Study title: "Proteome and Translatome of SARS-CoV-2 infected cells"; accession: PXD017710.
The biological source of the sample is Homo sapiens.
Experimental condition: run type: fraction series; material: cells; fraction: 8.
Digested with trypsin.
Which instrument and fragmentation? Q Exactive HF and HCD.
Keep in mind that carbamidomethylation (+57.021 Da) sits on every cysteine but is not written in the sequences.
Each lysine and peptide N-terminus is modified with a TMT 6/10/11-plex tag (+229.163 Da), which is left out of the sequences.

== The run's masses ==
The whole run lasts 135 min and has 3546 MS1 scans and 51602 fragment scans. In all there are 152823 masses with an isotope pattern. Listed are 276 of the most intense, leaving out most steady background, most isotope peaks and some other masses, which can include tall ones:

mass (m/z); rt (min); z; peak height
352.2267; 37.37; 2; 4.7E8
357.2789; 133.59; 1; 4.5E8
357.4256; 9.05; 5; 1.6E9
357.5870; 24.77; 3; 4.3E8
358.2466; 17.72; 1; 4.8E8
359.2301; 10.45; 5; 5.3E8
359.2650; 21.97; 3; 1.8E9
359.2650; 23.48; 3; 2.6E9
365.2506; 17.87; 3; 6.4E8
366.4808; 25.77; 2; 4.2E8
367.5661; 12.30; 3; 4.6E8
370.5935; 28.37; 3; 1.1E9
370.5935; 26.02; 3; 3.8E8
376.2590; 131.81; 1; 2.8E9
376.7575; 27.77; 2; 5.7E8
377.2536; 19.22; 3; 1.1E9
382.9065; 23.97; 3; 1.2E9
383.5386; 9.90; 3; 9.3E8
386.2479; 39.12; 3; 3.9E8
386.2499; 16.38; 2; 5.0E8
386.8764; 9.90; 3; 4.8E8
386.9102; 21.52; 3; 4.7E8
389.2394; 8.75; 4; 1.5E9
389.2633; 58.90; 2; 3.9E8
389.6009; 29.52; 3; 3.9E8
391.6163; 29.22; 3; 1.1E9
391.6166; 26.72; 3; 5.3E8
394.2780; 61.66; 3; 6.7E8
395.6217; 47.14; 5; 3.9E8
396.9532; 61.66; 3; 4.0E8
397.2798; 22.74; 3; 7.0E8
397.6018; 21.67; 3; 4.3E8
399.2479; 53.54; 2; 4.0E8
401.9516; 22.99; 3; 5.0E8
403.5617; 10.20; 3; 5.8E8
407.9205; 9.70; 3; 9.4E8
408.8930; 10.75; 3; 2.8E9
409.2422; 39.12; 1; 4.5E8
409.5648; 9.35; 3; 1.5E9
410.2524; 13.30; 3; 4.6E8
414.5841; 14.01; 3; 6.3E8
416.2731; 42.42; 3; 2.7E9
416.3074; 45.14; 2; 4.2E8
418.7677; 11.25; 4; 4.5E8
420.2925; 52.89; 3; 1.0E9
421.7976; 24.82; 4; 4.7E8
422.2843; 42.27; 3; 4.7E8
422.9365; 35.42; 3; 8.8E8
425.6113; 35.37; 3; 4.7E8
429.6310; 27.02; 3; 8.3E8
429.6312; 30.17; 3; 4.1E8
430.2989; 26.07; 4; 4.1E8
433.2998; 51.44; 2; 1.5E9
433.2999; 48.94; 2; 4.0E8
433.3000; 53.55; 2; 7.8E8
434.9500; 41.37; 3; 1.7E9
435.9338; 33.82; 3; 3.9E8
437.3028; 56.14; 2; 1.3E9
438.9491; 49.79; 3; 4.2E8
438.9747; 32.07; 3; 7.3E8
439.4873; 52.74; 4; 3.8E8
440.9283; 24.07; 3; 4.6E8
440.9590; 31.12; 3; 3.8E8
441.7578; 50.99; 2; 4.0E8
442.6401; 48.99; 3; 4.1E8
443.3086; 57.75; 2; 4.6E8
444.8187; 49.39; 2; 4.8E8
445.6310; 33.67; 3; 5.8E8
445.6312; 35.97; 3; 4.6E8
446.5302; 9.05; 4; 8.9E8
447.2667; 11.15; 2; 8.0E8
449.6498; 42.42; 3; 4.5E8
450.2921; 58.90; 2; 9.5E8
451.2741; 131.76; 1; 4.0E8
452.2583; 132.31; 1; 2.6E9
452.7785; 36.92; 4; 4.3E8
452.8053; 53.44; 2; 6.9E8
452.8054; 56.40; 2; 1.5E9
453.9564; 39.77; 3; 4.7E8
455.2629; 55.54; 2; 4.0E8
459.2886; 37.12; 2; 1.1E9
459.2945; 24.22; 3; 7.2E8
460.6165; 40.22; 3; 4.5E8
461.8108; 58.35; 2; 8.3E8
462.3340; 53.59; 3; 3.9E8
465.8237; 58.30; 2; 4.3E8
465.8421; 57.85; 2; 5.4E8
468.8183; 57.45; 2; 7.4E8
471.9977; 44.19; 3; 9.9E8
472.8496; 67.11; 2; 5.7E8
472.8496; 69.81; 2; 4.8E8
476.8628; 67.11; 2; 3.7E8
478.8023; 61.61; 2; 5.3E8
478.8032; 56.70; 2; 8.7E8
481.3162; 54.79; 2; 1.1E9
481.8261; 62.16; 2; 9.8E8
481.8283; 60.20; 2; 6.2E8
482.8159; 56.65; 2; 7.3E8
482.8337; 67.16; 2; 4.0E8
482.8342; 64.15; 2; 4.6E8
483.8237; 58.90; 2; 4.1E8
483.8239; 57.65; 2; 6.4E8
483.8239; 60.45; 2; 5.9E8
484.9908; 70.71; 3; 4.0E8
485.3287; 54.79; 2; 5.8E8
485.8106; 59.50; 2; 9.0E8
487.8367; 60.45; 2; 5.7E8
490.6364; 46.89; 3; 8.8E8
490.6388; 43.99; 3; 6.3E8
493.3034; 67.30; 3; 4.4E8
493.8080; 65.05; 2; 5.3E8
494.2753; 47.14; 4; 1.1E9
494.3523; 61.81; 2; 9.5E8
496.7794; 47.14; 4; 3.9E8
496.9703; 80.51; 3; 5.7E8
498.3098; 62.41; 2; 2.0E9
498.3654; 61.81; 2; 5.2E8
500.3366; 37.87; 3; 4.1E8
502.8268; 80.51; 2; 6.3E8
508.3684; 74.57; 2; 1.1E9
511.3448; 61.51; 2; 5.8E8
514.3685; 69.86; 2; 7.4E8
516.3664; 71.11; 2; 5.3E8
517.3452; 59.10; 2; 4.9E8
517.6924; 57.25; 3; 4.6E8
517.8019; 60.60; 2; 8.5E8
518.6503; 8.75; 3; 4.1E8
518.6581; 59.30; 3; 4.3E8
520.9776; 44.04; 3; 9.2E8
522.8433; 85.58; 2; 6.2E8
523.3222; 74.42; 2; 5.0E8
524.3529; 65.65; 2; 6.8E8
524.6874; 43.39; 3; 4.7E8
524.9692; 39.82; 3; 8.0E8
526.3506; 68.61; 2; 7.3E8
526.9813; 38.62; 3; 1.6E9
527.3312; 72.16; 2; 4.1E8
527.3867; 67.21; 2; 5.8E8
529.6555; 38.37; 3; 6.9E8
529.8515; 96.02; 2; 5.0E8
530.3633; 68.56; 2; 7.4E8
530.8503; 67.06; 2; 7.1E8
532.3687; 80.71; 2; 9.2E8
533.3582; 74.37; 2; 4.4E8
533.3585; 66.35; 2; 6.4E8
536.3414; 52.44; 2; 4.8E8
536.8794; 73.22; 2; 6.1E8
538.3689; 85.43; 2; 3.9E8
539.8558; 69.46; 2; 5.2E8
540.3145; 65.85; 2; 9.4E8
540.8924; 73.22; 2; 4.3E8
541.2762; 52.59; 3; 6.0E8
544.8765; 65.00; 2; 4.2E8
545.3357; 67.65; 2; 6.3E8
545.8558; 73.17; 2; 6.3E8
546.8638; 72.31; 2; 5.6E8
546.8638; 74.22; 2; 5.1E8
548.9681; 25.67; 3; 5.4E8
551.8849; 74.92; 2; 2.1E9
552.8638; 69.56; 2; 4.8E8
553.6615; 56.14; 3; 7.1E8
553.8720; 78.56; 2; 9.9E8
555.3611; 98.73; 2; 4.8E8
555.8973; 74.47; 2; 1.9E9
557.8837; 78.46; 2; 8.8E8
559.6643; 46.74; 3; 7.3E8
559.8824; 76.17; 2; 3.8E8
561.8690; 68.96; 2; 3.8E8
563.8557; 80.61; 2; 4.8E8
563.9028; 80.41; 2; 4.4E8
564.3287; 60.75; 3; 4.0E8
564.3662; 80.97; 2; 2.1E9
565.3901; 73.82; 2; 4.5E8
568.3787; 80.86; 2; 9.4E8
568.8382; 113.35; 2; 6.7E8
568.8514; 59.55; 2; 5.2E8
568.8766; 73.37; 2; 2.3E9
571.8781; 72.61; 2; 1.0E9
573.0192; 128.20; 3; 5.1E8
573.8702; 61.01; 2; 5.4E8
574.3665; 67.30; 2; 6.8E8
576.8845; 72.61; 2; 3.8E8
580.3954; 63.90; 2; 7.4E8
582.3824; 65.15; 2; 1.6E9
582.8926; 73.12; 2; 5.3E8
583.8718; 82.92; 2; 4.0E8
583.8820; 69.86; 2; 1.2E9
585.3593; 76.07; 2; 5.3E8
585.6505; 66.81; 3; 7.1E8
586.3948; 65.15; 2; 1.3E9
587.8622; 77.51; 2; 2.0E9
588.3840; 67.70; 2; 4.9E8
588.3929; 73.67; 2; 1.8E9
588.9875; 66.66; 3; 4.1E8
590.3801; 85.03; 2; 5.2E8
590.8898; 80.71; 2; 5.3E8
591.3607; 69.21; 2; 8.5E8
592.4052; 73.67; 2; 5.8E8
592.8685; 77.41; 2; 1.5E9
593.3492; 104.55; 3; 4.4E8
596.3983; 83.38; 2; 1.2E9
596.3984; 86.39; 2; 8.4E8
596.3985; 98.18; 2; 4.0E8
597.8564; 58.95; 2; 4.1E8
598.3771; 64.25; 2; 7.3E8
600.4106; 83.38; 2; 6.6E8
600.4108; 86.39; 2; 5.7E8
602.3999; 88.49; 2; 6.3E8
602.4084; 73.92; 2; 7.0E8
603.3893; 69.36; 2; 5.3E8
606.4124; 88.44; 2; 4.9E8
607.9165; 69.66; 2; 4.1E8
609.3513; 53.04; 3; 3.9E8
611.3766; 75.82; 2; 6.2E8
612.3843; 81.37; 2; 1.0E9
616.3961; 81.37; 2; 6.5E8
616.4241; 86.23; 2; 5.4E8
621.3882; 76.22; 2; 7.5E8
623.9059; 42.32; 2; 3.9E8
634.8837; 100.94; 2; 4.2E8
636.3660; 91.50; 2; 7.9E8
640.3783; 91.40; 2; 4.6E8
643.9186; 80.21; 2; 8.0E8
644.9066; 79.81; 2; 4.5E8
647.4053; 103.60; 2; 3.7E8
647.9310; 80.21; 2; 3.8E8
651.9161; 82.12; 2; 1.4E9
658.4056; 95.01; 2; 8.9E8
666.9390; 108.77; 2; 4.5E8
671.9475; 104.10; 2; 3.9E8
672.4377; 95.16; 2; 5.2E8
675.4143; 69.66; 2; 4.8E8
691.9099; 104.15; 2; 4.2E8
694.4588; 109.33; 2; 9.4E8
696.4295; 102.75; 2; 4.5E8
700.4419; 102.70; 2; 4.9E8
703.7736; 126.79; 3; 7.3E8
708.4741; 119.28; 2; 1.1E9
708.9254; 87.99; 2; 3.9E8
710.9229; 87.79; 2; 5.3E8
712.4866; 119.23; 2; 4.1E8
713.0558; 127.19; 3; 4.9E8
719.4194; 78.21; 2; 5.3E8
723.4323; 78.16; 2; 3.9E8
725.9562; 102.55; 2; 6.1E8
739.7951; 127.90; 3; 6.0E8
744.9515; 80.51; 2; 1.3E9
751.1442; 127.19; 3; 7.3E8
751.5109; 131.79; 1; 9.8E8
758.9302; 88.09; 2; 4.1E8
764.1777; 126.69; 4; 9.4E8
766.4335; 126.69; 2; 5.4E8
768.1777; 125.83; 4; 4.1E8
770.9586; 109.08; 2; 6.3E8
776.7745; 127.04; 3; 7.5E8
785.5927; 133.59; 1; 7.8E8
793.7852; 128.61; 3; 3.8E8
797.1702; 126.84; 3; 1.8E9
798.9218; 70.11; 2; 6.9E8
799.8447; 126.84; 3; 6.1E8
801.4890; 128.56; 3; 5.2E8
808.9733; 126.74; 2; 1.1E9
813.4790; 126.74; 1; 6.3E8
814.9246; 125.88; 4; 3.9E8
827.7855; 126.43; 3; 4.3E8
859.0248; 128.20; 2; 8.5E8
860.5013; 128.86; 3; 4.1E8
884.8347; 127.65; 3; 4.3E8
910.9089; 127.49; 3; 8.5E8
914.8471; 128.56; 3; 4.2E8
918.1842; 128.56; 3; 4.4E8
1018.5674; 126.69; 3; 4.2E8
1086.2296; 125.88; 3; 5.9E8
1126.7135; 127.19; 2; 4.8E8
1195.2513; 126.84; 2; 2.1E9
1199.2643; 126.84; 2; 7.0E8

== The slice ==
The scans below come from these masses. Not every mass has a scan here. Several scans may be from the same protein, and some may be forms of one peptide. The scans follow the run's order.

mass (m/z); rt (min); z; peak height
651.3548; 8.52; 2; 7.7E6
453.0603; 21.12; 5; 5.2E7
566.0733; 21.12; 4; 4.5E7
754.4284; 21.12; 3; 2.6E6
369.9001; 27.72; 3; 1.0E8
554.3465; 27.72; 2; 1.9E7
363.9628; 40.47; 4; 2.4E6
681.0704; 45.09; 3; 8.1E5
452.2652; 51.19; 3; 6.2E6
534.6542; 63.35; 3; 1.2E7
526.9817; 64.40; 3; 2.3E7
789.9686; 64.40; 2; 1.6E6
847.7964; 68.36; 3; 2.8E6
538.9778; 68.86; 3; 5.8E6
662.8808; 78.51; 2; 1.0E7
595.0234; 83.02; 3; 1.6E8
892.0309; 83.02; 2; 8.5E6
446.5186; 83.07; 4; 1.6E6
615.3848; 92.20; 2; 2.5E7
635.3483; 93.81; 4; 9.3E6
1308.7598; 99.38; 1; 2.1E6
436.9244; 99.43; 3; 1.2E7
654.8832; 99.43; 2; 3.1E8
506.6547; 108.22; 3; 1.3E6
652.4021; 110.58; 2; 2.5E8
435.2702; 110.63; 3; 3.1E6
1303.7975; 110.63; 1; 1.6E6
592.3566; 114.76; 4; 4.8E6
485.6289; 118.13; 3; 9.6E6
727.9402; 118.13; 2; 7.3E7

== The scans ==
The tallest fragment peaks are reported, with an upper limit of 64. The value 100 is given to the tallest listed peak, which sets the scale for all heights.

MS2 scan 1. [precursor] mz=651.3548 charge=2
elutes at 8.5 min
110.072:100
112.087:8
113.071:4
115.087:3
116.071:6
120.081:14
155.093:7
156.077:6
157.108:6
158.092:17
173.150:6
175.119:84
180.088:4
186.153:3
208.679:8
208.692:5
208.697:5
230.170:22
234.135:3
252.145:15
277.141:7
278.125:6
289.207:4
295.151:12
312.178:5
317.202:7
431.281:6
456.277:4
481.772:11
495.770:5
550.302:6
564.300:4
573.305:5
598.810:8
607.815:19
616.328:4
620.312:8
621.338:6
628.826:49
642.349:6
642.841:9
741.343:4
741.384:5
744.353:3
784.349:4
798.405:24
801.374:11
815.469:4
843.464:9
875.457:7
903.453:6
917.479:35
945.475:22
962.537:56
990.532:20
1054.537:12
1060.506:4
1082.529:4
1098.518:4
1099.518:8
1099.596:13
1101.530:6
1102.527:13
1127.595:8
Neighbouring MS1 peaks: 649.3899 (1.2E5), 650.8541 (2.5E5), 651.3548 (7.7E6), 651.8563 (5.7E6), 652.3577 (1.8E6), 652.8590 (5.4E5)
Fragment ions: 175.119 y1 +R; 312.178 y2 +H; 744.353 y8; 801.374 y9 +G; 317.202 b1 +S; 843.464 b8; 990.532 b9 +F; 495.770 b9^2; 1127.595 b10 +H; 564.300 b10^2; 157.108 y1-H2O; 158.092 y1-NH3; 295.151 y2-NH3; 784.349 y9-NH3; 289.207 a1; 815.469 a8; 962.537 a9; 1099.596 a10; 642.349 precursor-H2O^2; 642.841 precursor-NH3^2; 110.072 Imm-H; 112.087 Imm-R-NH3; 120.081 Imm-F; 230.170 whole tag
Likeliest peptide: SR[+28.0313]GGGGGGFHR
How sure: highly likely, 90%

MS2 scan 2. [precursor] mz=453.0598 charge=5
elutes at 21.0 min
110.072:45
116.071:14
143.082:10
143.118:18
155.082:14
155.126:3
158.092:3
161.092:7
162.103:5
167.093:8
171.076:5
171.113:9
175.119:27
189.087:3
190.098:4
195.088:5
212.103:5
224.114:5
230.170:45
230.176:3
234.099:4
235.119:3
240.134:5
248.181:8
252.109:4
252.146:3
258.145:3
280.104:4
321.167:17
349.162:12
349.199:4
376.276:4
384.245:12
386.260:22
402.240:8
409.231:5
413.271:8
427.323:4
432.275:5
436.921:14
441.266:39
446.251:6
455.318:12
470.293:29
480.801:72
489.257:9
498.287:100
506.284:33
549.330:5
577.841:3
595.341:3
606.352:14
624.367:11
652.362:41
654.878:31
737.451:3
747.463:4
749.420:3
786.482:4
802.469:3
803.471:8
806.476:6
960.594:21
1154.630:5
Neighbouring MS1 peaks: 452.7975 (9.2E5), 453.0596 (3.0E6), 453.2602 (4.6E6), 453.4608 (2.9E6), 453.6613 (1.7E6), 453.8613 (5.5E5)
Fragment ions: 175.119 y1 +R; 409.231 y3 +PH; 506.284 y4 +P; 432.275 y5^2 +K; 960.594 y6 +P; 480.801 y6^2; 549.330 y7^2 +H; 577.841 y8^2 +G; 606.352 y9^2 +G; 654.878 y10^2 +P; 436.921 y10^3; 384.245 b2 +PG; 441.266 b3 +G; 498.287 b4 +G; 595.341 b5 +P; 652.362 b6 +G; 158.092 y1-NH3; 489.257 y4-NH3; 413.271 a3; 470.293 a4; 624.367 a6; 143.118 internal GL-CO; 155.082 internal GP; 161.092 internal ST-CO; 167.093 internal GH-CO; 171.076 internal ST-H2O; 171.113 internal GL; 189.087 internal ST; 195.088 internal GH; 212.103 internal GGP; 235.119 internal HP; 240.134 internal GLS-H2O; 252.109 internal GGH; 258.145 internal GLS; 349.162 internal PGGH; 427.323 internal PK-CO; 455.318 internal PK; 786.482 internal PKPPH; 803.471 internal PGGHPK; 110.072 Imm-H; 230.170 whole tag
Likeliest peptide: PGGGPGLSTPGGHPKPPHR
How sure: almost certain, 99%

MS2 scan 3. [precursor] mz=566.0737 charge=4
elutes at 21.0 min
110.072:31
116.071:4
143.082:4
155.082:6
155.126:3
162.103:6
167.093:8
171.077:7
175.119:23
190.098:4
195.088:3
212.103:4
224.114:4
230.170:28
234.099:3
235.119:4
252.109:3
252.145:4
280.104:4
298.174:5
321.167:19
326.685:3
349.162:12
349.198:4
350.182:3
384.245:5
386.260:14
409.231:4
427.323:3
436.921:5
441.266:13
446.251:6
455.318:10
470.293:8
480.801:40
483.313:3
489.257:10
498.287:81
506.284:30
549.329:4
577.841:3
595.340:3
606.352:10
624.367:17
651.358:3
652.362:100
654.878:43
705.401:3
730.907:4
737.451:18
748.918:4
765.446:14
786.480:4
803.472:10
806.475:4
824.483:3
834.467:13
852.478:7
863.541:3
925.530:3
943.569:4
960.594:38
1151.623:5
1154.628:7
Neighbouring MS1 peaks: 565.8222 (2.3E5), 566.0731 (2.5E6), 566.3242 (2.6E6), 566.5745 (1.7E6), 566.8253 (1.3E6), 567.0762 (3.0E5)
Same neutral mass as scan 2, at another charge and at about the same time. Shared peaks include scan 2's y4, y6, y6^2, y7^2, y8^2, y9^2, y10^2 and y10^3.
Fragment ions: 175.119 y1 +R; 409.231 y3 +PH; 506.284 y4 +P; 863.541 y5 +K; 960.594 y6 +P; 480.801 y6^2; 549.329 y7^2 +H; 577.841 y8^2 +G; 606.352 y9^2 +G; 654.878 y10^2 +P; 436.921 y10^3; 705.401 y11^2 +T; 748.918 y12^2 +S; 384.245 b2 +PG; 441.266 b3 +G; 498.287 b4 +G; 595.340 b5 +P; 652.362 b6 +G; 765.446 b7 +L; 852.478 b8 +S; 489.257 y4-NH3; 943.569 y6-NH3; 834.467 b8-H2O; 470.293 a4; 624.367 a6; 737.451 a7; 824.483 a8; 155.082 internal GP; 167.093 internal GH-CO; 195.088 internal GH; 212.103 internal GGP; 235.119 internal HP; 252.109 internal GGH; 349.162 internal PGGH; 427.323 internal PK-CO; 455.318 internal PK; 786.480 internal PKPPH; 803.472 internal PGGHPK; 110.072 Imm-H; 230.170 whole tag
Likeliest peptide: PGGGPGLSTPGGHPKPPHR
How sure: almost certain, 99%

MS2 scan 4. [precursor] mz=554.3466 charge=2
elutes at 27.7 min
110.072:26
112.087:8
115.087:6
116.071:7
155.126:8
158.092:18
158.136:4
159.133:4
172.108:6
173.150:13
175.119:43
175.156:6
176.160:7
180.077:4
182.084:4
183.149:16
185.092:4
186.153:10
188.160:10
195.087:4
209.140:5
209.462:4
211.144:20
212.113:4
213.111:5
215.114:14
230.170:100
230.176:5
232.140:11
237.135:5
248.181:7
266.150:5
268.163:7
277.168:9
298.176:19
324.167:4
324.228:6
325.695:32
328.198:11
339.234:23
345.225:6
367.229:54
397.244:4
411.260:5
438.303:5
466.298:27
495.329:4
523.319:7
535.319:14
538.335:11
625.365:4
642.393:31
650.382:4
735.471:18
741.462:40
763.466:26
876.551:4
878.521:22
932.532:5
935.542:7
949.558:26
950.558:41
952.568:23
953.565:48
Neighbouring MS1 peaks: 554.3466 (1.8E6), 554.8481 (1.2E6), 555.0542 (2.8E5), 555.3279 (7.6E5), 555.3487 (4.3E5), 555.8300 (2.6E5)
Fragment ions: 175.119 y1 +R; 232.140 y2 +G; 345.225 y3 +I; 642.393 y6 +SPL; 741.462 y7 +V; 367.229 b1 +H; 466.298 b2 +V; 650.382 b4 +SP; 325.695 b4^2; 763.466 b5 +L; 876.551 b6 +I; 158.092 y1-NH3; 215.114 y2-NH3; 328.198 y3-NH3; 538.335 y5-NH3; 625.365 y6-NH3; 535.319 b3-H2O; 339.234 a1; 438.303 a2; 735.471 a5; 183.149 internal PL-CO; 185.092 internal SP; 211.144 internal PL; 298.176 internal SPL; 324.228 internal PLI; 397.244 internal VSPL; 411.260 internal SPLI; 110.072 Imm-H; 112.087 Imm-R-NH3; 230.170 whole tag
Likeliest peptide: HVSPLIGR
How sure: almost certain, 99%

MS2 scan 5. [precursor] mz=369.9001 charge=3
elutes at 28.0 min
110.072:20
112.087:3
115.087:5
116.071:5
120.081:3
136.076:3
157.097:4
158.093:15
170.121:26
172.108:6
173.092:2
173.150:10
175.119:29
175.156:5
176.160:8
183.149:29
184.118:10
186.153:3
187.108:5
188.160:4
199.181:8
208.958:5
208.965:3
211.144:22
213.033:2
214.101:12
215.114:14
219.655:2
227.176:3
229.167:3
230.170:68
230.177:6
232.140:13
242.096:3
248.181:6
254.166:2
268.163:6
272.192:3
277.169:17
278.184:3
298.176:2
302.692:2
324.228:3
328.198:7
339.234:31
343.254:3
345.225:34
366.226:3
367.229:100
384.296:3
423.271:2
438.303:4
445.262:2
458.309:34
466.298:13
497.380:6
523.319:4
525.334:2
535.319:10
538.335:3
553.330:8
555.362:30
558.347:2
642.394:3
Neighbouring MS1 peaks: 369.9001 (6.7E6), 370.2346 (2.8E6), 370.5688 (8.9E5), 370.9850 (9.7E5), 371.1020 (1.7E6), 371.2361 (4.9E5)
Same neutral mass as scan 4, in a different charge state and at about the same time. The peaks in common include that scan's b1, b2, y1, y2, y3 and y6.
Fragment ions: 175.119 y1 +R; 232.140 y2 +G; 345.225 y3 +I; 458.309 y4 +L; 555.362 y5 +P; 278.184 y5^2; 642.394 y6 +S; 367.229 b1 +H; 184.118 b1^2; 466.298 b2 +V; 553.330 b3 +S; 277.169 b3^2; 158.093 y1-NH3; 215.114 y2-NH3; 328.198 y3-NH3; 538.335 y5-NH3; 535.319 b3-H2O; 268.163 b3-H2O^2; 339.234 a1; 438.303 a2; 525.334 a3; 183.149 internal PL-CO; 187.108 internal VS; 199.181 internal LI-CO; 211.144 internal PL; 227.176 internal LI; 298.176 internal SPL; 324.228 internal PLI; 110.072 Imm-H; 112.087 Imm-R-NH3; 230.170 whole tag
Likeliest peptide: HVSPLIGR
How sure: almost certain, 99%

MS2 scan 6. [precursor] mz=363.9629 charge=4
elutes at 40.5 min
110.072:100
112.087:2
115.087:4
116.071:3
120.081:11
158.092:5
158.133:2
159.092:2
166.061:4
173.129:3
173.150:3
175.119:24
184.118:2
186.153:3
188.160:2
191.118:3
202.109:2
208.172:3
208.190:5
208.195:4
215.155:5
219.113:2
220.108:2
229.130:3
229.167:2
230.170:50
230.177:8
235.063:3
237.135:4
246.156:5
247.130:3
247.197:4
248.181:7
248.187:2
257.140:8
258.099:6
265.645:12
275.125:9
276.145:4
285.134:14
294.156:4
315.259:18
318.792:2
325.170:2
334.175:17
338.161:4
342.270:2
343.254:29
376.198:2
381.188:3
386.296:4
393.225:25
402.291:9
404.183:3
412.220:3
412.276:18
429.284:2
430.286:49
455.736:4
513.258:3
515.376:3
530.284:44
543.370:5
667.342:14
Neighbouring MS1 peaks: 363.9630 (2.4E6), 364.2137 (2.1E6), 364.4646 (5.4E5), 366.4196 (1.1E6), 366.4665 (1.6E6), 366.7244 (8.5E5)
Fragment ions: 175.119 y1 +R; 246.156 y2 +A; 393.225 y3 +F; 530.284 y4 +H; 265.645 y4^2; 667.342 y5 +H; 334.175 y5^2; 412.220 y7^2 +GV; 455.736 y8^2 +S; 343.254 b1 +I; 430.286 b2 +S; 543.370 b3 +L; 158.092 y1-NH3; 229.130 y2-NH3; 376.198 y3-NH3; 513.258 y4-NH3; 412.276 b2-H2O; 315.259 a1; 402.291 a2; 515.376 a3; 191.118 internal FA-CO; 219.113 internal FA; 237.135 internal VH; 247.130 internal HH-CO; 257.140 internal HF-CO; 275.125 internal HH; 285.134 internal HF; 294.156 internal GVH; 381.188 internal SGVH; 110.072 Imm-H; 112.087 Imm-R-NH3; 120.081 Imm-F; 230.170 whole tag
Likeliest peptide: ISLSGVHHFAR
How sure: almost certain, 99%

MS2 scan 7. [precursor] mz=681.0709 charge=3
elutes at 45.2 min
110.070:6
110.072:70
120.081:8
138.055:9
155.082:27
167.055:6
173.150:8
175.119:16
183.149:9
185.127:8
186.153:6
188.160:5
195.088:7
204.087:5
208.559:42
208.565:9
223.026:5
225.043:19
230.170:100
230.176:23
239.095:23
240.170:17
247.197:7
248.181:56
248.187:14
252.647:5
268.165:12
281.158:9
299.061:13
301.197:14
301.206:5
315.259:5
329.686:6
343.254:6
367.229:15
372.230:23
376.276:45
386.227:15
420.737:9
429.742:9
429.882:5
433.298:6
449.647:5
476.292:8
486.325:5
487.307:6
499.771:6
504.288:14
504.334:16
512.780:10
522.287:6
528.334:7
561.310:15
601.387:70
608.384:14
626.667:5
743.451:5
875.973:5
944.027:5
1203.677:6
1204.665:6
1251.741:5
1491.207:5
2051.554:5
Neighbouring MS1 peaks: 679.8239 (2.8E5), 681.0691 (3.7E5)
Fragment ions: 376.276 y1 +K; 504.334 y2 +Q; 601.387 y3 +P; 301.197 y3^2; 367.229 b1 +H; 504.288 b2 +H; 252.647 b2^2; 561.310 b3 +G; 281.158 b3^2; 329.686 b4^2 +P; 386.227 b5^2 +I; 429.742 b6^2 +S; 486.325 y2-H2O; 487.307 y2-NH3; 420.737 b6-H2O^2; 476.292 a2; 268.165 internal GPI; 110.072 Imm-H; 230.170 whole tag
Likeliest peptide: HHGPISTTPGIIPQK
How sure: almost certain, 99%

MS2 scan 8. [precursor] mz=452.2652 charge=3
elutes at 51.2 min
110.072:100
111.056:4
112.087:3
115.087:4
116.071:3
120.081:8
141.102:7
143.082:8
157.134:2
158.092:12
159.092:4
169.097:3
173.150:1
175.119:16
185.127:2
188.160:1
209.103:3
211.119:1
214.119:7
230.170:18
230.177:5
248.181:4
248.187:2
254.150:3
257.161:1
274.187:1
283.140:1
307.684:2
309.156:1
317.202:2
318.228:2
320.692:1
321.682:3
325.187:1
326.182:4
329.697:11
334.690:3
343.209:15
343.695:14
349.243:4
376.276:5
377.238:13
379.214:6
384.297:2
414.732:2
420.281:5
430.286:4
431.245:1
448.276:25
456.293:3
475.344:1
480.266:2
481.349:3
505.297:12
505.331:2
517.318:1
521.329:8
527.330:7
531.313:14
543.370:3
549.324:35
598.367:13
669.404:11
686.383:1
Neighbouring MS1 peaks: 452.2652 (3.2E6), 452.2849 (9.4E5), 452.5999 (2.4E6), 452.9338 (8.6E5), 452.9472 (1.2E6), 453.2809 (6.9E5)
Fragment ions: 175.119 y1 +R; 274.187 y2 +V; 343.209 y3 +S[-18.0106]; 456.293 y4 +L; 527.330 y5 +A; 598.367 y6 +A; 669.404 y7 +A; 377.238 b1 +F; 448.276 b2 +A; 549.324 b3 +T; 686.383 b4 +H; 343.695 b4^2; 379.214 b5^2 +A; 414.732 b6^2 +A; 158.092 y1-NH3; 257.161 y2-NH3; 326.182 y3-NH3; 531.313 b3-H2O; 334.690 b4-H2O^2; 349.243 a1; 420.281 a2; 521.329 a3; 115.087 internal AA-CO; 141.102 internal S[-18.0106]V-CO; 143.082 internal AA; 157.134 internal AL-CO; 169.097 internal S[-18.0106]V; 185.127 internal AL; 209.103 internal HA; 214.119 internal AAA; 254.150 internal ALS[-18.0106]; 325.187 internal AALS[-18.0106]; 110.072 Imm-H; 112.087 Imm-R-NH3; 120.081 Imm-F; 230.170 whole tag
Likeliest peptide: FATHAAALS[-18.0106]VR
How sure: highly likely, 90%

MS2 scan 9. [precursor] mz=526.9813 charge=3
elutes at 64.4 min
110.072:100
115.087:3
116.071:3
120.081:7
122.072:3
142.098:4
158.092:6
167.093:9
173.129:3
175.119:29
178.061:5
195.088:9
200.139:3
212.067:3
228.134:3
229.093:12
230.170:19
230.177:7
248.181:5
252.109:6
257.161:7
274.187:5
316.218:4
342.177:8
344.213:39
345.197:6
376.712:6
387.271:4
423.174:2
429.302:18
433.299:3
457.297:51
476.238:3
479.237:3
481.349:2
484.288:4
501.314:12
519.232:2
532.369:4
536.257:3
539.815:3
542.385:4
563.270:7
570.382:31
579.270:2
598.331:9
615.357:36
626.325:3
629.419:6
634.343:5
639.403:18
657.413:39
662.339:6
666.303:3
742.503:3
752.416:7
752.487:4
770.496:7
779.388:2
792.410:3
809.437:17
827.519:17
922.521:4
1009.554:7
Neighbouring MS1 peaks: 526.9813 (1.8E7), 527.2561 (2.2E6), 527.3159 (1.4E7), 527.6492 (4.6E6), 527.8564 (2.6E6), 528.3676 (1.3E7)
Fragment ions: 175.119 y1 +R; 274.187 y2 +V; 387.271 y3 +I; 501.314 y4 +N; 615.357 y5 +N; 752.416 y6 +H; 376.712 y6^2; 809.437 y7 +G; 922.521 y8 +L; 1009.554 y9 +S; 344.213 b1 +N; 457.297 b2 +L; 570.382 b3 +L; 657.413 b4 +S; 770.496 b5 +L; 827.519 b6 +G; 539.815 b8^2 +HN; 158.092 y1-NH3; 257.161 y2-NH3; 484.288 y4-NH3; 598.331 y5-NH3; 792.410 y7-NH3; 639.403 b4-H2O; 752.487 b5-H2O; 316.218 a1; 429.302 a2; 542.385 a3; 629.419 a4; 742.503 a5; 167.093 internal GH-CO; 195.088 internal GH; 200.139 internal NI-CO; 228.134 internal NI; 229.093 internal NN; 252.109 internal HN; 342.177 internal NNI; 423.174 internal GHNN; 479.237 internal HNNI; 110.072 Imm-H; 230.170 whole tag
Likeliest peptide: NLLSLGHNNIVR
How sure: almost certain, 99%

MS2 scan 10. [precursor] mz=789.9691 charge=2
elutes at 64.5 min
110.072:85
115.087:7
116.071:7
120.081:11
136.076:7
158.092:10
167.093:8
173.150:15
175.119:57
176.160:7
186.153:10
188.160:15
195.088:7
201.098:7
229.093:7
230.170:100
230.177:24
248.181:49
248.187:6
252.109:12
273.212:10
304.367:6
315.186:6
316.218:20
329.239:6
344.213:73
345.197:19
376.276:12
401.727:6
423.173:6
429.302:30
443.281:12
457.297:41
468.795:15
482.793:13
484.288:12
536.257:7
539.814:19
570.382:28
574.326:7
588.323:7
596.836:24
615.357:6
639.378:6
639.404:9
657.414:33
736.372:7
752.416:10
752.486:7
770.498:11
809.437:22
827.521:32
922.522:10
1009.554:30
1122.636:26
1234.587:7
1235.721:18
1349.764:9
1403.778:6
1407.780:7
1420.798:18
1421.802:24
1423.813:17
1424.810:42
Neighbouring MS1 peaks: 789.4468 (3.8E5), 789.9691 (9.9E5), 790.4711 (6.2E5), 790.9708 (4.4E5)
The same neutral mass as scan 9, in a different charge state and at about the same time. Recurring here: scan 9's b6, b8^2, y1, y5, y6, y7, y8 and y9.
Fragment ions: 175.119 y1 +R; 615.357 y5; 752.416 y6 +H; 809.437 y7 +G; 922.522 y8 +L; 1009.554 y9 +S; 1122.636 y10 +L; 1235.721 y11 +L; 344.213 b1 +N; 457.297 b2 +L; 570.382 b3 +L; 657.414 b4 +S; 770.498 b5 +L; 827.521 b6 +G; 482.793 b7^2 +H; 539.814 b8^2 +N; 596.836 b9^2 +N; 158.092 y1-NH3; 484.288 y4-NH3; 639.404 b4-H2O; 752.486 b5-H2O; 588.323 b9-NH3^2; 316.218 a1; 429.302 a2; 167.093 internal GH-CO; 195.088 internal GH; 201.098 internal NN-CO; 229.093 internal NN; 252.109 internal HN; 423.173 internal GHNN; 110.072 Imm-H; 230.170 whole tag
Likeliest peptide: NLLSLGHNNIVR
How sure: almost certain, 99%

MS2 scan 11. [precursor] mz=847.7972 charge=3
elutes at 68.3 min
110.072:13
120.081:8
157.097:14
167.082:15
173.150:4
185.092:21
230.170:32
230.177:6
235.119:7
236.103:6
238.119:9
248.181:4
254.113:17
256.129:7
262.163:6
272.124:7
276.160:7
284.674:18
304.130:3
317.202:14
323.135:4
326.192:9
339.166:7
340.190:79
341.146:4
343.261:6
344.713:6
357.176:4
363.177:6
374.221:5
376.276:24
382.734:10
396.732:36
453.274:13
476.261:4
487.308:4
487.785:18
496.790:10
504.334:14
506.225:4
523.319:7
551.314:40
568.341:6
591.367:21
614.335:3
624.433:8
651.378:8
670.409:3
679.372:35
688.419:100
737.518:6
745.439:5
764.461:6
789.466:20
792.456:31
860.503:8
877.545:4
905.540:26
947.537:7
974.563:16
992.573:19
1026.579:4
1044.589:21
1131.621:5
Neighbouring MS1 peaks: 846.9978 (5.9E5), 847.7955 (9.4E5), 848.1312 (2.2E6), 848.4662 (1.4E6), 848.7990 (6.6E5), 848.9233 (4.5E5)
Fragment ions: 376.276 y1 +K; 504.334 y2 +Q; 591.367 y3 +S; 688.419 y4 +P; 344.713 y4^2; 789.466 y5 +T; 860.503 y6 +A; 947.537 y7 +S; 1044.589 y8 +P; 1131.621 y9 +S; 317.202 b1 +S; 551.314 b3 +PH; 276.160 b3^2; 679.372 b4 +Q; 340.190 b4^2; 792.456 b5 +L; 396.732 b5^2; 905.540 b6 +L; 453.274 b6^2; 992.573 b7 +S; 496.790 b7^2; 487.308 y2-NH3; 670.409 y4-H2O; 1026.579 y8-H2O; 974.563 b7-H2O; 487.785 b7-H2O^2; 523.319 a3; 651.378 a4; 764.461 a5; 877.545 a6; 157.097 internal SP-CO; 167.082 internal SP-H2O; 185.092 internal SP; 235.119 internal PH; 238.119 internal PSA-H2O; 254.113 internal SPS-H2O; 256.129 internal PSA; 272.124 internal SPS; 357.176 internal PSAT; 363.177 internal PHQ; 476.261 internal PHQL; 506.225 internal PSSFS; 110.072 Imm-H; 120.081 Imm-F; 230.170 whole tag
Likeliest peptide: SPHQLLSPSSFSPSATPSQK
How sure: almost certain, 99%

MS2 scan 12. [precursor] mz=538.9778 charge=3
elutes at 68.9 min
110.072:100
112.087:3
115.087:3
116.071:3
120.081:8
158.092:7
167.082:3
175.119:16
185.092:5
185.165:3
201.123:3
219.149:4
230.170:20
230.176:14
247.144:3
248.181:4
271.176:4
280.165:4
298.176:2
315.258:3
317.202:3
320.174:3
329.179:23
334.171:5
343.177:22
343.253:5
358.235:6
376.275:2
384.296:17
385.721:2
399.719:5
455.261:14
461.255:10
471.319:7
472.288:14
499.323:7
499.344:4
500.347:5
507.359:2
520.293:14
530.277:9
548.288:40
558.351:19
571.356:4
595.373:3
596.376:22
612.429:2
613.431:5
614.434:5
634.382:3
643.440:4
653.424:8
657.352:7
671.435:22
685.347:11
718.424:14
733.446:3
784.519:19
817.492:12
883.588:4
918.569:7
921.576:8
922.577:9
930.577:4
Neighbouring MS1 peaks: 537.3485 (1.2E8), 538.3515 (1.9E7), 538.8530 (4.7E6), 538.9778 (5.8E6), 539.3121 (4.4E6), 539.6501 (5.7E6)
Fragment ions: 175.119 y1 +R; 472.288 y4 +PSL; 571.356 y5 +V; 718.424 y6 +F; 817.492 y7 +V; 930.577 y8 +L; 317.202 b1 +S; 461.255 b3 +SG; 548.288 b4 +S; 685.347 b5 +H; 343.177 b5^2; 399.719 b6^2 +L; 158.092 y1-NH3; 271.176 y2-NH3; 455.261 y4-NH3; 530.277 b4-H2O; 334.171 b5-H2O^2; 520.293 a4; 657.352 a5; 167.082 internal PS-H2O; 185.092 internal PS; 201.123 internal SL; 219.149 internal VF-CO; 247.144 internal VF; 280.165 internal PSL-H2O; 298.176 internal PSL; 110.072 Imm-H; 112.087 Imm-R-NH3; 120.081 Imm-F; 230.170 whole tag
Likeliest peptide: SSGSHLVFVPSLR
How sure: almost certain, 99%

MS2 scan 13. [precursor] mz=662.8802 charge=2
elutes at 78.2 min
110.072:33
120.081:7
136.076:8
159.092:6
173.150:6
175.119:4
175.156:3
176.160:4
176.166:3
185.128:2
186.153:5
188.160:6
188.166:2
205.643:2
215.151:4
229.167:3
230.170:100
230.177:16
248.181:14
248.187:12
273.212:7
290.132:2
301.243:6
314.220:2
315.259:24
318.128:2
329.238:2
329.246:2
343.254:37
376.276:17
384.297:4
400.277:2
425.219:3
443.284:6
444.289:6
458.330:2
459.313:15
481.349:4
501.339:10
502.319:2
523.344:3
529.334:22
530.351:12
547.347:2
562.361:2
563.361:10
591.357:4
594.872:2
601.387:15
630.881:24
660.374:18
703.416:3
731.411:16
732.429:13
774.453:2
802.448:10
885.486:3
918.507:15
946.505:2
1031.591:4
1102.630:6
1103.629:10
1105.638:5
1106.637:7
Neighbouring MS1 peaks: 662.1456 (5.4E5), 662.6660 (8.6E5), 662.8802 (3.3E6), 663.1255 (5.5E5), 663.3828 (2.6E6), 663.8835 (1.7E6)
Fragment ions: 376.276 y1 +K; 343.254 b1 +L; 529.334 b2 +W; 660.374 b3 +M; 731.411 b4 +A; 802.448 b5 +A; 459.313 y2-CH4SO; 530.351 y3-CH4SO; 601.387 y4-CH4SO; 732.429 y5-CH4SO; 918.507 y6-CH4SO; 885.486 b6-CH4SO; 315.259 a1; 501.339 a2; 703.416 a4; 774.453 a5; 630.881 precursor-CH4SO^2; 159.092 Imm-W; 230.170 whole tag
Likeliest peptide: LWMAAM[+15.9949]K
How sure: almost certain, 99%

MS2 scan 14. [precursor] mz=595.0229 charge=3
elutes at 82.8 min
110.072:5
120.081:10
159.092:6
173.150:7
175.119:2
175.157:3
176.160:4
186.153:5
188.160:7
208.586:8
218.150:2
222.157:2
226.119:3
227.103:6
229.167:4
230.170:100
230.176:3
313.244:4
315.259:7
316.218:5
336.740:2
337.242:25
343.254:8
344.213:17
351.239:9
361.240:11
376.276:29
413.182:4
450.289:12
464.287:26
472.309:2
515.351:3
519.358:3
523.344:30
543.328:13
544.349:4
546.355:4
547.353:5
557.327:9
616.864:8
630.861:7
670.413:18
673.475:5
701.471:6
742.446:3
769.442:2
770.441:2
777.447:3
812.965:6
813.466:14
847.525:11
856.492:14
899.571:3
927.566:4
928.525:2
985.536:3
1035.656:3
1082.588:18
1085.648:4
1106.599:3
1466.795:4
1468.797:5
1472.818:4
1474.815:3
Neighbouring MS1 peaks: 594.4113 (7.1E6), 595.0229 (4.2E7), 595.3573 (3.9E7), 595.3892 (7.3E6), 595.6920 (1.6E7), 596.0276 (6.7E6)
Fragment ions: 376.276 y1 +K; 523.344 y2 +F; 670.413 y3 +F; 856.492 y4 +W; 985.536 y5 +E; 1082.588 y6 +P; 344.213 b1 +N; 701.471 b2 +K; 351.239 b2^2; 927.566 b4 +PE; 464.287 b4^2; 557.327 b5^2 +W; 630.861 b6^2 +F; 316.218 a1; 673.475 a2; 899.571 a4; 413.182 internal PEW; 770.441 internal KPEW; 120.081 Imm-F; 159.092 Imm-W; 230.170 whole tag
Likeliest peptide: NKPEWFFK
How sure: almost certain, 99%

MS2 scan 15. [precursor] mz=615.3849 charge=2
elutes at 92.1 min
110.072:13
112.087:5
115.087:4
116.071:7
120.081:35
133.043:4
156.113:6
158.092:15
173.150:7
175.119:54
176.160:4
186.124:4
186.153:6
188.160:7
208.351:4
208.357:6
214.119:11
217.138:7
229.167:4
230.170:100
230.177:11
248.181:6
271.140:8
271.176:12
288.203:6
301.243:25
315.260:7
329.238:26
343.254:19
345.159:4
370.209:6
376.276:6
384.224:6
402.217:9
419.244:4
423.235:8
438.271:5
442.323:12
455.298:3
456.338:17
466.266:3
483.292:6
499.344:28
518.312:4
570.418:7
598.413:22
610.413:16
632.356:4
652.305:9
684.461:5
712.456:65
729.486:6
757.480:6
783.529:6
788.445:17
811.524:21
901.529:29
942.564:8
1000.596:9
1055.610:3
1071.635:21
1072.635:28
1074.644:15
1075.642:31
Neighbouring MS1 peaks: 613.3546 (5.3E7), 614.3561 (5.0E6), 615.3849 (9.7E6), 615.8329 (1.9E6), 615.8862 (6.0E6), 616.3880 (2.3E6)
Fragment ions: 175.119 y1 +R; 288.203 y2 +L; 419.244 y3 +M; 518.312 y4 +V; 632.356 y5 +N; 788.445 y7 +GV; 901.529 y8 +L; 329.238 b1 +V; 442.323 b2 +L; 499.344 b3 +G; 598.413 b4 +V; 712.456 b5 +N; 811.524 b6 +V; 942.564 b7 +M; 158.092 y1-NH3; 271.176 y2-NH3; 402.217 y3-NH3; 301.243 a1; 570.418 a4; 684.461 a5; 783.529 a6; 186.124 internal VN-CO; 214.119 internal VN; 271.140 internal GVN; 345.159 internal NVM; 370.209 internal GVNV; 384.224 internal LGVN; 112.087 Imm-R-NH3; 230.170 whole tag
Likeliest peptide: VLGVNVMLR
How sure: almost certain, 99%

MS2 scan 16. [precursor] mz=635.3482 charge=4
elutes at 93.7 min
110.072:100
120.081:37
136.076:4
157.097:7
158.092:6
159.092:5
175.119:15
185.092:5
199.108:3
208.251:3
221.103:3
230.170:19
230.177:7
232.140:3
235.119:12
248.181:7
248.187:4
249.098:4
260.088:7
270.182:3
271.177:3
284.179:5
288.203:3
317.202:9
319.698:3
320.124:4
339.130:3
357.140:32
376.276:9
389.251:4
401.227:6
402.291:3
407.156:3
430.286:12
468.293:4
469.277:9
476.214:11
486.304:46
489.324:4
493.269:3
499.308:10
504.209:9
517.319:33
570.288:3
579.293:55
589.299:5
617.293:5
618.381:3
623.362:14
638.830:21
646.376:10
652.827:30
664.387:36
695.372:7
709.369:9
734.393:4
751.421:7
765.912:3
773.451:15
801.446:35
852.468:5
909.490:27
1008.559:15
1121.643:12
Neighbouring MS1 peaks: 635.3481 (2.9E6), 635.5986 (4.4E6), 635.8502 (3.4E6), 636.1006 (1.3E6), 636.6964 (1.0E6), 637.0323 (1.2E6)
Fragment ions: 175.119 y1 +R; 288.203 y2 +L; 389.251 y3 +T; 486.304 y4 +P; 623.362 y5 +H; 751.421 y6 +Q; 852.468 y7 +T; 909.490 y8 +G; 1008.559 y9 +V; 1121.643 y10 +L; 317.202 b1 +S; 430.286 b2 +I; 517.319 b3 +S; 664.387 b4 +F; 801.446 b5 +H; 401.227 b5^2; 493.269 b7^2 +PS; 579.293 b9^2 +GD; 652.827 b10^2 +F; 709.369 b11^2 +I; 765.912 b12^2 +L; 158.092 y1-NH3; 271.177 y2-NH3; 468.293 y4-H2O; 469.277 y4-NH3; 734.393 y6-NH3; 499.308 b3-H2O; 646.376 b4-H2O; 570.288 b9-H2O^2; 402.291 a2; 489.324 a3; 773.451 a5; 157.097 internal VG; 185.092 internal PS; 199.108 internal PT; 235.119 internal HP; 260.088 internal SGD; 270.182 internal LVG; 320.124 internal GDF; 357.140 internal PSGD; 407.156 internal SGDF; 504.209 internal PSGDF; 617.293 internal PSGDFI; 110.072 Imm-H; 120.081 Imm-F; 230.170 whole tag
Likeliest peptide: SISFHPSGDFILVGTQHPTLR
How sure: almost certain, 99%

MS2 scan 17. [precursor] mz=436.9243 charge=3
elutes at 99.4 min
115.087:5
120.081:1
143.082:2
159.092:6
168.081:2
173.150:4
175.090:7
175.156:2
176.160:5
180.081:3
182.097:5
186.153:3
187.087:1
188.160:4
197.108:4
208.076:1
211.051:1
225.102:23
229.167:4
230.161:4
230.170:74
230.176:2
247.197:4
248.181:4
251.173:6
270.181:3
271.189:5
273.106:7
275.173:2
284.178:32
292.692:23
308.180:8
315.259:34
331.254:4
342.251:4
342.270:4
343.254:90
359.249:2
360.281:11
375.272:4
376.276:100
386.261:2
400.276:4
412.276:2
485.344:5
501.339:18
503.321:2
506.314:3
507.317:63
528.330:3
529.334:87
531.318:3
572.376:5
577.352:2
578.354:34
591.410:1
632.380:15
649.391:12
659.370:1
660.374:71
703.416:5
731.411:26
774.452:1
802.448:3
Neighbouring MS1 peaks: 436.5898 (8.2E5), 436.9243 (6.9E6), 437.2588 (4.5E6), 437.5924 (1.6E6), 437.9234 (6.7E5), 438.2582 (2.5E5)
Relative to scan 13, the neutral mass is about 15.99 Da lighter. Shared peaks include scan 13's b1, b2, b3, b4, b5 and y1.
Fragment ions: 376.276 y1 +K; 507.317 y2 +M; 578.354 y3 +A; 649.391 y4 +A; 343.254 b1 +L; 529.334 b2 +W; 660.374 b3 +M; 731.411 b4 +A; 802.448 b5 +A; 359.249 y1-NH3; 315.259 a1; 501.339 a2; 632.380 a3; 703.416 a4; 774.452 a5; 115.087 internal AA-CO; 143.082 internal AA; 159.092 Imm-W; 230.170 whole tag
Likeliest peptide: LWMAAMK
How sure: almost certain, 99%

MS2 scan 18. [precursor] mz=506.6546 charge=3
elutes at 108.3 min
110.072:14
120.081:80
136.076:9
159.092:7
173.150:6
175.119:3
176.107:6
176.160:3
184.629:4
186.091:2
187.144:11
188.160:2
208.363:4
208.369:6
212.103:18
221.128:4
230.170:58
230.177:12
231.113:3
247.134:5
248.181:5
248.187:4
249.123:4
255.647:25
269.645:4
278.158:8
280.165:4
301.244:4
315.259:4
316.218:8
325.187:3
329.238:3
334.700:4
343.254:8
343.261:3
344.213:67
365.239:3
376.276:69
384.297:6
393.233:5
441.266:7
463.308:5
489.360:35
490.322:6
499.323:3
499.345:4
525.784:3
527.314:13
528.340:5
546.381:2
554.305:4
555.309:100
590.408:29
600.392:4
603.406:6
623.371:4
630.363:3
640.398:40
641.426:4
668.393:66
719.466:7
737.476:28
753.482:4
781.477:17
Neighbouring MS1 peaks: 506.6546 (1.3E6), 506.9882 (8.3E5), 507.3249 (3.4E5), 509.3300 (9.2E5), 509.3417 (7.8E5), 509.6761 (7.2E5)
Fragment ions: 376.276 y1 +K; 489.360 y2 +L; 590.408 y3 +T; 737.476 y4 +F; 344.213 b1 +N; 441.266 b2 +P; 555.309 b3 +N; 668.393 b4 +L; 781.477 b5 +L; 719.466 y4-H2O; 316.218 a1; 527.314 a3; 640.398 a4; 753.482 a5; 212.103 internal PN; 221.128 internal FT-CO; 231.113 internal FT-H2O; 249.123 internal FT; 325.187 internal PNL; 120.081 Imm-F; 230.170 whole tag
Likeliest peptide: NPNLLFTLK
How sure: almost certain, 99%

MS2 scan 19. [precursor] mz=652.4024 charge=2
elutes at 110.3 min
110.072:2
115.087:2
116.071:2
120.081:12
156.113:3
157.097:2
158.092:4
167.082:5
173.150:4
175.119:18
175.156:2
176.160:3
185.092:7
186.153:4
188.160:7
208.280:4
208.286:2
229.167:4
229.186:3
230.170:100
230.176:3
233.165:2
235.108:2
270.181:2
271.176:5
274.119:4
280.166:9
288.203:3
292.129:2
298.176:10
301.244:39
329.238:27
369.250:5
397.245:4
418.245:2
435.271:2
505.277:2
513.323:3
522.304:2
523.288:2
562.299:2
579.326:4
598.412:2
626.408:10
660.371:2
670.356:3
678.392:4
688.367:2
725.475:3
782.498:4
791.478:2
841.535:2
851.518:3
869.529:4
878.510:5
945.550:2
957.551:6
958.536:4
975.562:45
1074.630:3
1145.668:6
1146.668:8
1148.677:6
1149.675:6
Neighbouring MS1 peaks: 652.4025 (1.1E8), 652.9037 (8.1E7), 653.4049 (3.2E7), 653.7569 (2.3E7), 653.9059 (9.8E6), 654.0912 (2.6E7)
Fragment ions: 175.119 y1 +R; 288.203 y2 +I; 435.271 y3 +F; 522.304 y4 +S; 579.326 y5 +G; 678.392 y6 +V; 791.478 y7 +L; 878.510 y8 +S; 975.562 y9 +P; 329.238 b1 +V; 513.323 b3 +PS; 626.408 b4 +L; 725.475 b5 +V; 782.498 b6 +G; 869.529 b7 +S; 158.092 y1-NH3; 271.176 y2-NH3; 418.245 y3-NH3; 505.277 y4-NH3; 562.299 y5-NH3; 957.551 y9-H2O; 958.536 y9-NH3; 851.518 b7-H2O; 301.244 a1; 598.412 a4; 841.535 a7; 157.097 internal VG; 167.082 internal PS-H2O; 185.092 internal PS; 235.108 internal SF; 270.181 internal LVG; 274.119 internal GSF-H2O; 280.166 internal PSL-H2O; 292.129 internal GSF; 298.176 internal PSL; 397.245 internal PSLV; 120.081 Imm-F; 230.170 whole tag
Likeliest peptide: VPSLVGSFIR
How sure: almost certain, 99%

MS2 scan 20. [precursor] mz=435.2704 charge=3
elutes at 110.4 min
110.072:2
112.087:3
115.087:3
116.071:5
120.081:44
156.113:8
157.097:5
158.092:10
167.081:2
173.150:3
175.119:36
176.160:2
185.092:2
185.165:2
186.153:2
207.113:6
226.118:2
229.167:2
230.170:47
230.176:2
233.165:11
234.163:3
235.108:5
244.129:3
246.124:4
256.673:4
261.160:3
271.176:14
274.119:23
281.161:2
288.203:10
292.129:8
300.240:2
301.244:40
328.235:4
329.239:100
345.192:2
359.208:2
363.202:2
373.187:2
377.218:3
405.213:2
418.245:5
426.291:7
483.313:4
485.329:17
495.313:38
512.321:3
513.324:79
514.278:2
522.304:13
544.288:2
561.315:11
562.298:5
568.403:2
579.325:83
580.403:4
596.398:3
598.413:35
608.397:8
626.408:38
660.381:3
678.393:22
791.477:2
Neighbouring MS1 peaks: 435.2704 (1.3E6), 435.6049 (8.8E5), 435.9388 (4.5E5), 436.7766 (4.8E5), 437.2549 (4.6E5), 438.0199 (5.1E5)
The same neutral mass as scan 19, at another charge and at about the same time. The peaks in common include that scan's b3, b4, y1, y2, y4, y5, y6 and y7.
Fragment ions: 175.119 y1 +R; 288.203 y2 +I; 522.304 y4 +SF; 579.325 y5 +G; 678.393 y6 +V; 791.477 y7 +L; 329.239 b1 +V; 426.291 b2 +P; 513.324 b3 +S; 626.408 b4 +L; 158.092 y1-NH3; 271.176 y2-NH3; 418.245 y3-NH3; 561.315 y5-H2O; 562.298 y5-NH3; 281.161 y5-H2O^2; 660.381 y6-H2O; 495.313 b3-H2O; 608.397 b4-H2O; 301.244 a1; 485.329 a3; 598.413 a4; 157.097 internal VG; 167.081 internal PS-H2O; 185.092 internal PS; 207.113 internal SF-CO; 226.118 internal VGS-H2O; 233.165 internal FI-CO; 235.108 internal SF; 244.129 internal VGS; 261.160 internal FI; 274.119 internal GSF-H2O; 292.129 internal GSF; 405.213 internal GSFI; 112.087 Imm-R-NH3; 120.081 Imm-F; 230.170 whole tag
Likeliest peptide: VPSLVGSFIR
How sure: almost certain, 99%

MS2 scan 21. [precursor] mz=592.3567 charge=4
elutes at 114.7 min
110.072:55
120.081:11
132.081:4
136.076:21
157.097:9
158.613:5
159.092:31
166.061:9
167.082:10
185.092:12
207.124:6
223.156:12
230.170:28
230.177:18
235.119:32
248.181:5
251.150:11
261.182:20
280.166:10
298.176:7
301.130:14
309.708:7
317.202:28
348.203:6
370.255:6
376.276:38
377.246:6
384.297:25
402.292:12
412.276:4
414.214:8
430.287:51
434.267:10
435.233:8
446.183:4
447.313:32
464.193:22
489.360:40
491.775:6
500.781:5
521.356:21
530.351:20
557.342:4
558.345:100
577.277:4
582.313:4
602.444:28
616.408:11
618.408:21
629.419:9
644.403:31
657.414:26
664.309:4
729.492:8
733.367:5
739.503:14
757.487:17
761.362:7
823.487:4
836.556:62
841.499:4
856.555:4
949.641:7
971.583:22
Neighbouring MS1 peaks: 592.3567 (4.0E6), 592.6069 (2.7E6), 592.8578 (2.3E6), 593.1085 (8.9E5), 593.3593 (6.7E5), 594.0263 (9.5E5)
Fragment ions: 376.276 y1 +K; 489.360 y2 +L; 602.444 y3 +L; 739.503 y4 +H; 370.255 y4^2; 836.556 y5 +P; 949.641 y6 +L; 317.202 b1 +S; 430.287 b2 +L; 558.345 b3 +Q; 657.414 b4 +V; 841.499 b6 +PS; 412.276 b2-H2O; 823.487 b6-H2O; 402.292 a2; 530.351 a3; 629.419 a4; 157.097 internal PS-CO; 167.082 internal PS-H2O; 185.092 internal PS; 207.124 internal PH-CO; 223.156 internal HL-CO; 235.119 internal PH; 251.150 internal HL; 280.166 internal PSI-H2O; 298.176 internal PSI; 301.130 internal YH; 348.203 internal HLP; 414.214 internal YHL; 464.193 internal YYH; 577.277 internal IYYH; 761.362 internal PSIYYH; 110.072 Imm-H; 136.076 Imm-Y; 230.170 whole tag
Likeliest peptide: SLQVPSIYYHLPHLLK
How sure: almost certain, 99%

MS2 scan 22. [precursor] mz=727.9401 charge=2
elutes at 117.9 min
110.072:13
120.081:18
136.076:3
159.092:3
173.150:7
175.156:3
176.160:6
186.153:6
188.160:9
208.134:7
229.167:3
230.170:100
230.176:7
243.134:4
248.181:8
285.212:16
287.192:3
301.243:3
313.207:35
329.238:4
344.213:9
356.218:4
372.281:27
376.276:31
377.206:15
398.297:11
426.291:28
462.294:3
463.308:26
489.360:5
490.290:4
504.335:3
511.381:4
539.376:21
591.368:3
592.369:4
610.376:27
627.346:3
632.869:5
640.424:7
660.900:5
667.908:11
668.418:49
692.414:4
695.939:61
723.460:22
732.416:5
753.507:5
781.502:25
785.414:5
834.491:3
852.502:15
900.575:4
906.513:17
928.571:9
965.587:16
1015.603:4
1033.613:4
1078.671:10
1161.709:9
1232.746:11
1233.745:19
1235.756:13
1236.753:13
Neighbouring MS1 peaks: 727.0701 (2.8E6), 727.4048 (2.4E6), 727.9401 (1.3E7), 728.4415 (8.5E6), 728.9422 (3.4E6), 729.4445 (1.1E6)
Fragment ions: 376.276 y1 +K; 463.308 y2 +S; 610.376 y3 +F; 723.460 y4 +L; 852.502 y5 +E; 965.587 y6 +L; 1078.671 y7 +I; 377.206 b1 +M[+15.9949]; 490.290 b2 +I; 732.416 b4 +LE; 592.369 y3-H2O; 834.491 y5-H2O; 426.291 b2-CH4SO; 539.376 b3-CH4SO; 668.418 b4-CH4SO; 781.502 b5-CH4SO; 928.571 b6-CH4SO; 1015.603 b7-CH4SO; 462.294 a2; 695.939 precursor-CH4SO^2; 356.218 internal ILE; 120.081 Imm-F; 230.170 whole tag
Likeliest peptide: M[+15.9949]ILELFSK
How sure: almost certain, 99%
Likely co-fragmented peptide: NPWTGVSQFLQTSQK (3+, m/z 727.07): 504.335 y2; 591.368 y3; 627.346 b3; 692.414 y4; 785.414 b5

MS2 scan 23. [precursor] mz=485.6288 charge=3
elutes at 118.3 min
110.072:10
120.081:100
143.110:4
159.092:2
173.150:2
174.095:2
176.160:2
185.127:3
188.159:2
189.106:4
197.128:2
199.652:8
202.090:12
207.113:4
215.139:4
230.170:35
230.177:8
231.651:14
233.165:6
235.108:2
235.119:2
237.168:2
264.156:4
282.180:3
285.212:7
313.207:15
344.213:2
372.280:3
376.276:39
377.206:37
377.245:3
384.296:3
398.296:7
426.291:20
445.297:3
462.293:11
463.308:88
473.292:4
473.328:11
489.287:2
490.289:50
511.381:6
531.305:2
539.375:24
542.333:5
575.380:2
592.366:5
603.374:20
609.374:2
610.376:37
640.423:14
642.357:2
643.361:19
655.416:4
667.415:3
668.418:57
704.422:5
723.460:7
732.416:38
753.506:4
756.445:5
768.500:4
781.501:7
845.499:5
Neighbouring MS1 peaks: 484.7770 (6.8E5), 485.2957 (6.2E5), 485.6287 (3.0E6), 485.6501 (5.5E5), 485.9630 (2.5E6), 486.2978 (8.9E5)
The same neutral mass as scan 22, in a different charge state and at about the same time. Recurring here: scan 22's b1, b2, b4, y1, y2, y3 and y4.
Fragment ions: 376.276 y1 +K; 463.308 y2 +S; 610.376 y3 +F; 723.460 y4 +L; 377.206 b1 +M[+15.9949]; 490.289 b2 +I; 603.374 b3 +L; 732.416 b4 +E; 845.499 b5 +L; 445.297 y2-H2O; 592.366 y3-H2O; 426.291 b2-CH4SO; 539.375 b3-CH4SO; 668.418 b4-CH4SO; 781.501 b5-CH4SO; 462.293 a2; 575.380 a3; 704.422 a4; 207.113 internal FS-CO; 235.108 internal FS; 120.081 Imm-F; 230.170 whole tag
Likeliest peptide: M[+15.9949]ILELFSK
How sure: almost certain, 99%

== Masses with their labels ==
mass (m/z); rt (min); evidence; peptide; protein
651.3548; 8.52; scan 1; SR[+28.0313]GGGGGGFHR; SFPQ
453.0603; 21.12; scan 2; PGGGPGLSTPGGHPKPPHR; SFPQ
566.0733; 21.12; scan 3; PGGGPGLSTPGGHPKPPHR; SFPQ
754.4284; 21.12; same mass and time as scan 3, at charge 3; PGGGPGLSTPGGHPKPPHR; SFPQ
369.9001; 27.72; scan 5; HVSPLIGR; SFXN1
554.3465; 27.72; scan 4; HVSPLIGR; SFXN1
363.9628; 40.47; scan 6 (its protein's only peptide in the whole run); ISLSGVHHFAR; CLSTN1 (rests on one peptide)
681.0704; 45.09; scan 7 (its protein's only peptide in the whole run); HHGPISTTPGIIPQK; CCNT2 (rests on one peptide)
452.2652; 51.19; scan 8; FATHAAALS[-18.0106]VR; SFPQ
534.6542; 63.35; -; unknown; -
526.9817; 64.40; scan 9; NLLSLGHNNIVR; CSTF1
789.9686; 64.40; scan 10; NLLSLGHNNIVR; CSTF1
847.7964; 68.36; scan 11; SPHQLLSPSSFSPSATPSQK; POLA2
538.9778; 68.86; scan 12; SSGSHLVFVPSLR; POLA2
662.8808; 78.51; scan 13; LWMAAM[+15.9949]K; GSTO1
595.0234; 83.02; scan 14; NKPEWFFK; GSTO1
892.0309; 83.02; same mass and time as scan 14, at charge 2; NKPEWFFK; GSTO1
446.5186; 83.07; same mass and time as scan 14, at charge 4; NKPEWFFK; GSTO1
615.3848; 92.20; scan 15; VLGVNVMLR; CRABP2
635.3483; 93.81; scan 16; SISFHPSGDFILVGTQHPTLR; CSTF1
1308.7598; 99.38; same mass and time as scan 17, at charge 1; LWMAAMK; GSTO1
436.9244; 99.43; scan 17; LWMAAMK; GSTO1
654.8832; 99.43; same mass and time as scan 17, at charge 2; LWMAAMK; GSTO1
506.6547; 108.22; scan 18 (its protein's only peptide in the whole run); NPNLLFTLK; RANBP9 (rests on one peptide)
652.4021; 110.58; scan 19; VPSLVGSFIR; GSTO1
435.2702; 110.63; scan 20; VPSLVGSFIR; GSTO1
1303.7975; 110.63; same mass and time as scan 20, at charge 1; VPSLVGSFIR; GSTO1
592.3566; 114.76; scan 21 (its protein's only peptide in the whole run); SLQVPSIYYHLPHLLK; MGAT4A (rests on one peptide)
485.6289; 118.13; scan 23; M[+15.9949]ILELFSK; GSTO1
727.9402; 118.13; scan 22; M[+15.9949]ILELFSK; GSTO1

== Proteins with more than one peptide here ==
- Scans 1, 2, 3 and 8: 3 peptides of Splicing factor, proline- and glutamine-rich (SFPQ, P23246). These scans cover residues 8-18, 218-236 and 366-376 of its 707 residues.
- Scans 9, 10 and 16: 2 peptides of Cleavage stimulation factor subunit 1 (CSTF1, Q05048). These scans cover residues 222-242 and 390-401 of its 431 residues.
- Scans 11 and 12: 2 peptides of DNA polymerase alpha subunit B (POLA2, Q14181). These scans cover residues 141-160 and 415-427 of its 598 residues.
- Scans 13, 14, 17, 19, 20, 22 and 23: 4 peptides of Glutathione S-transferase omega-1 (GSTO1, P78417). These scans cover residues 58-65, 115-132 and 201-207 of its 241 residues.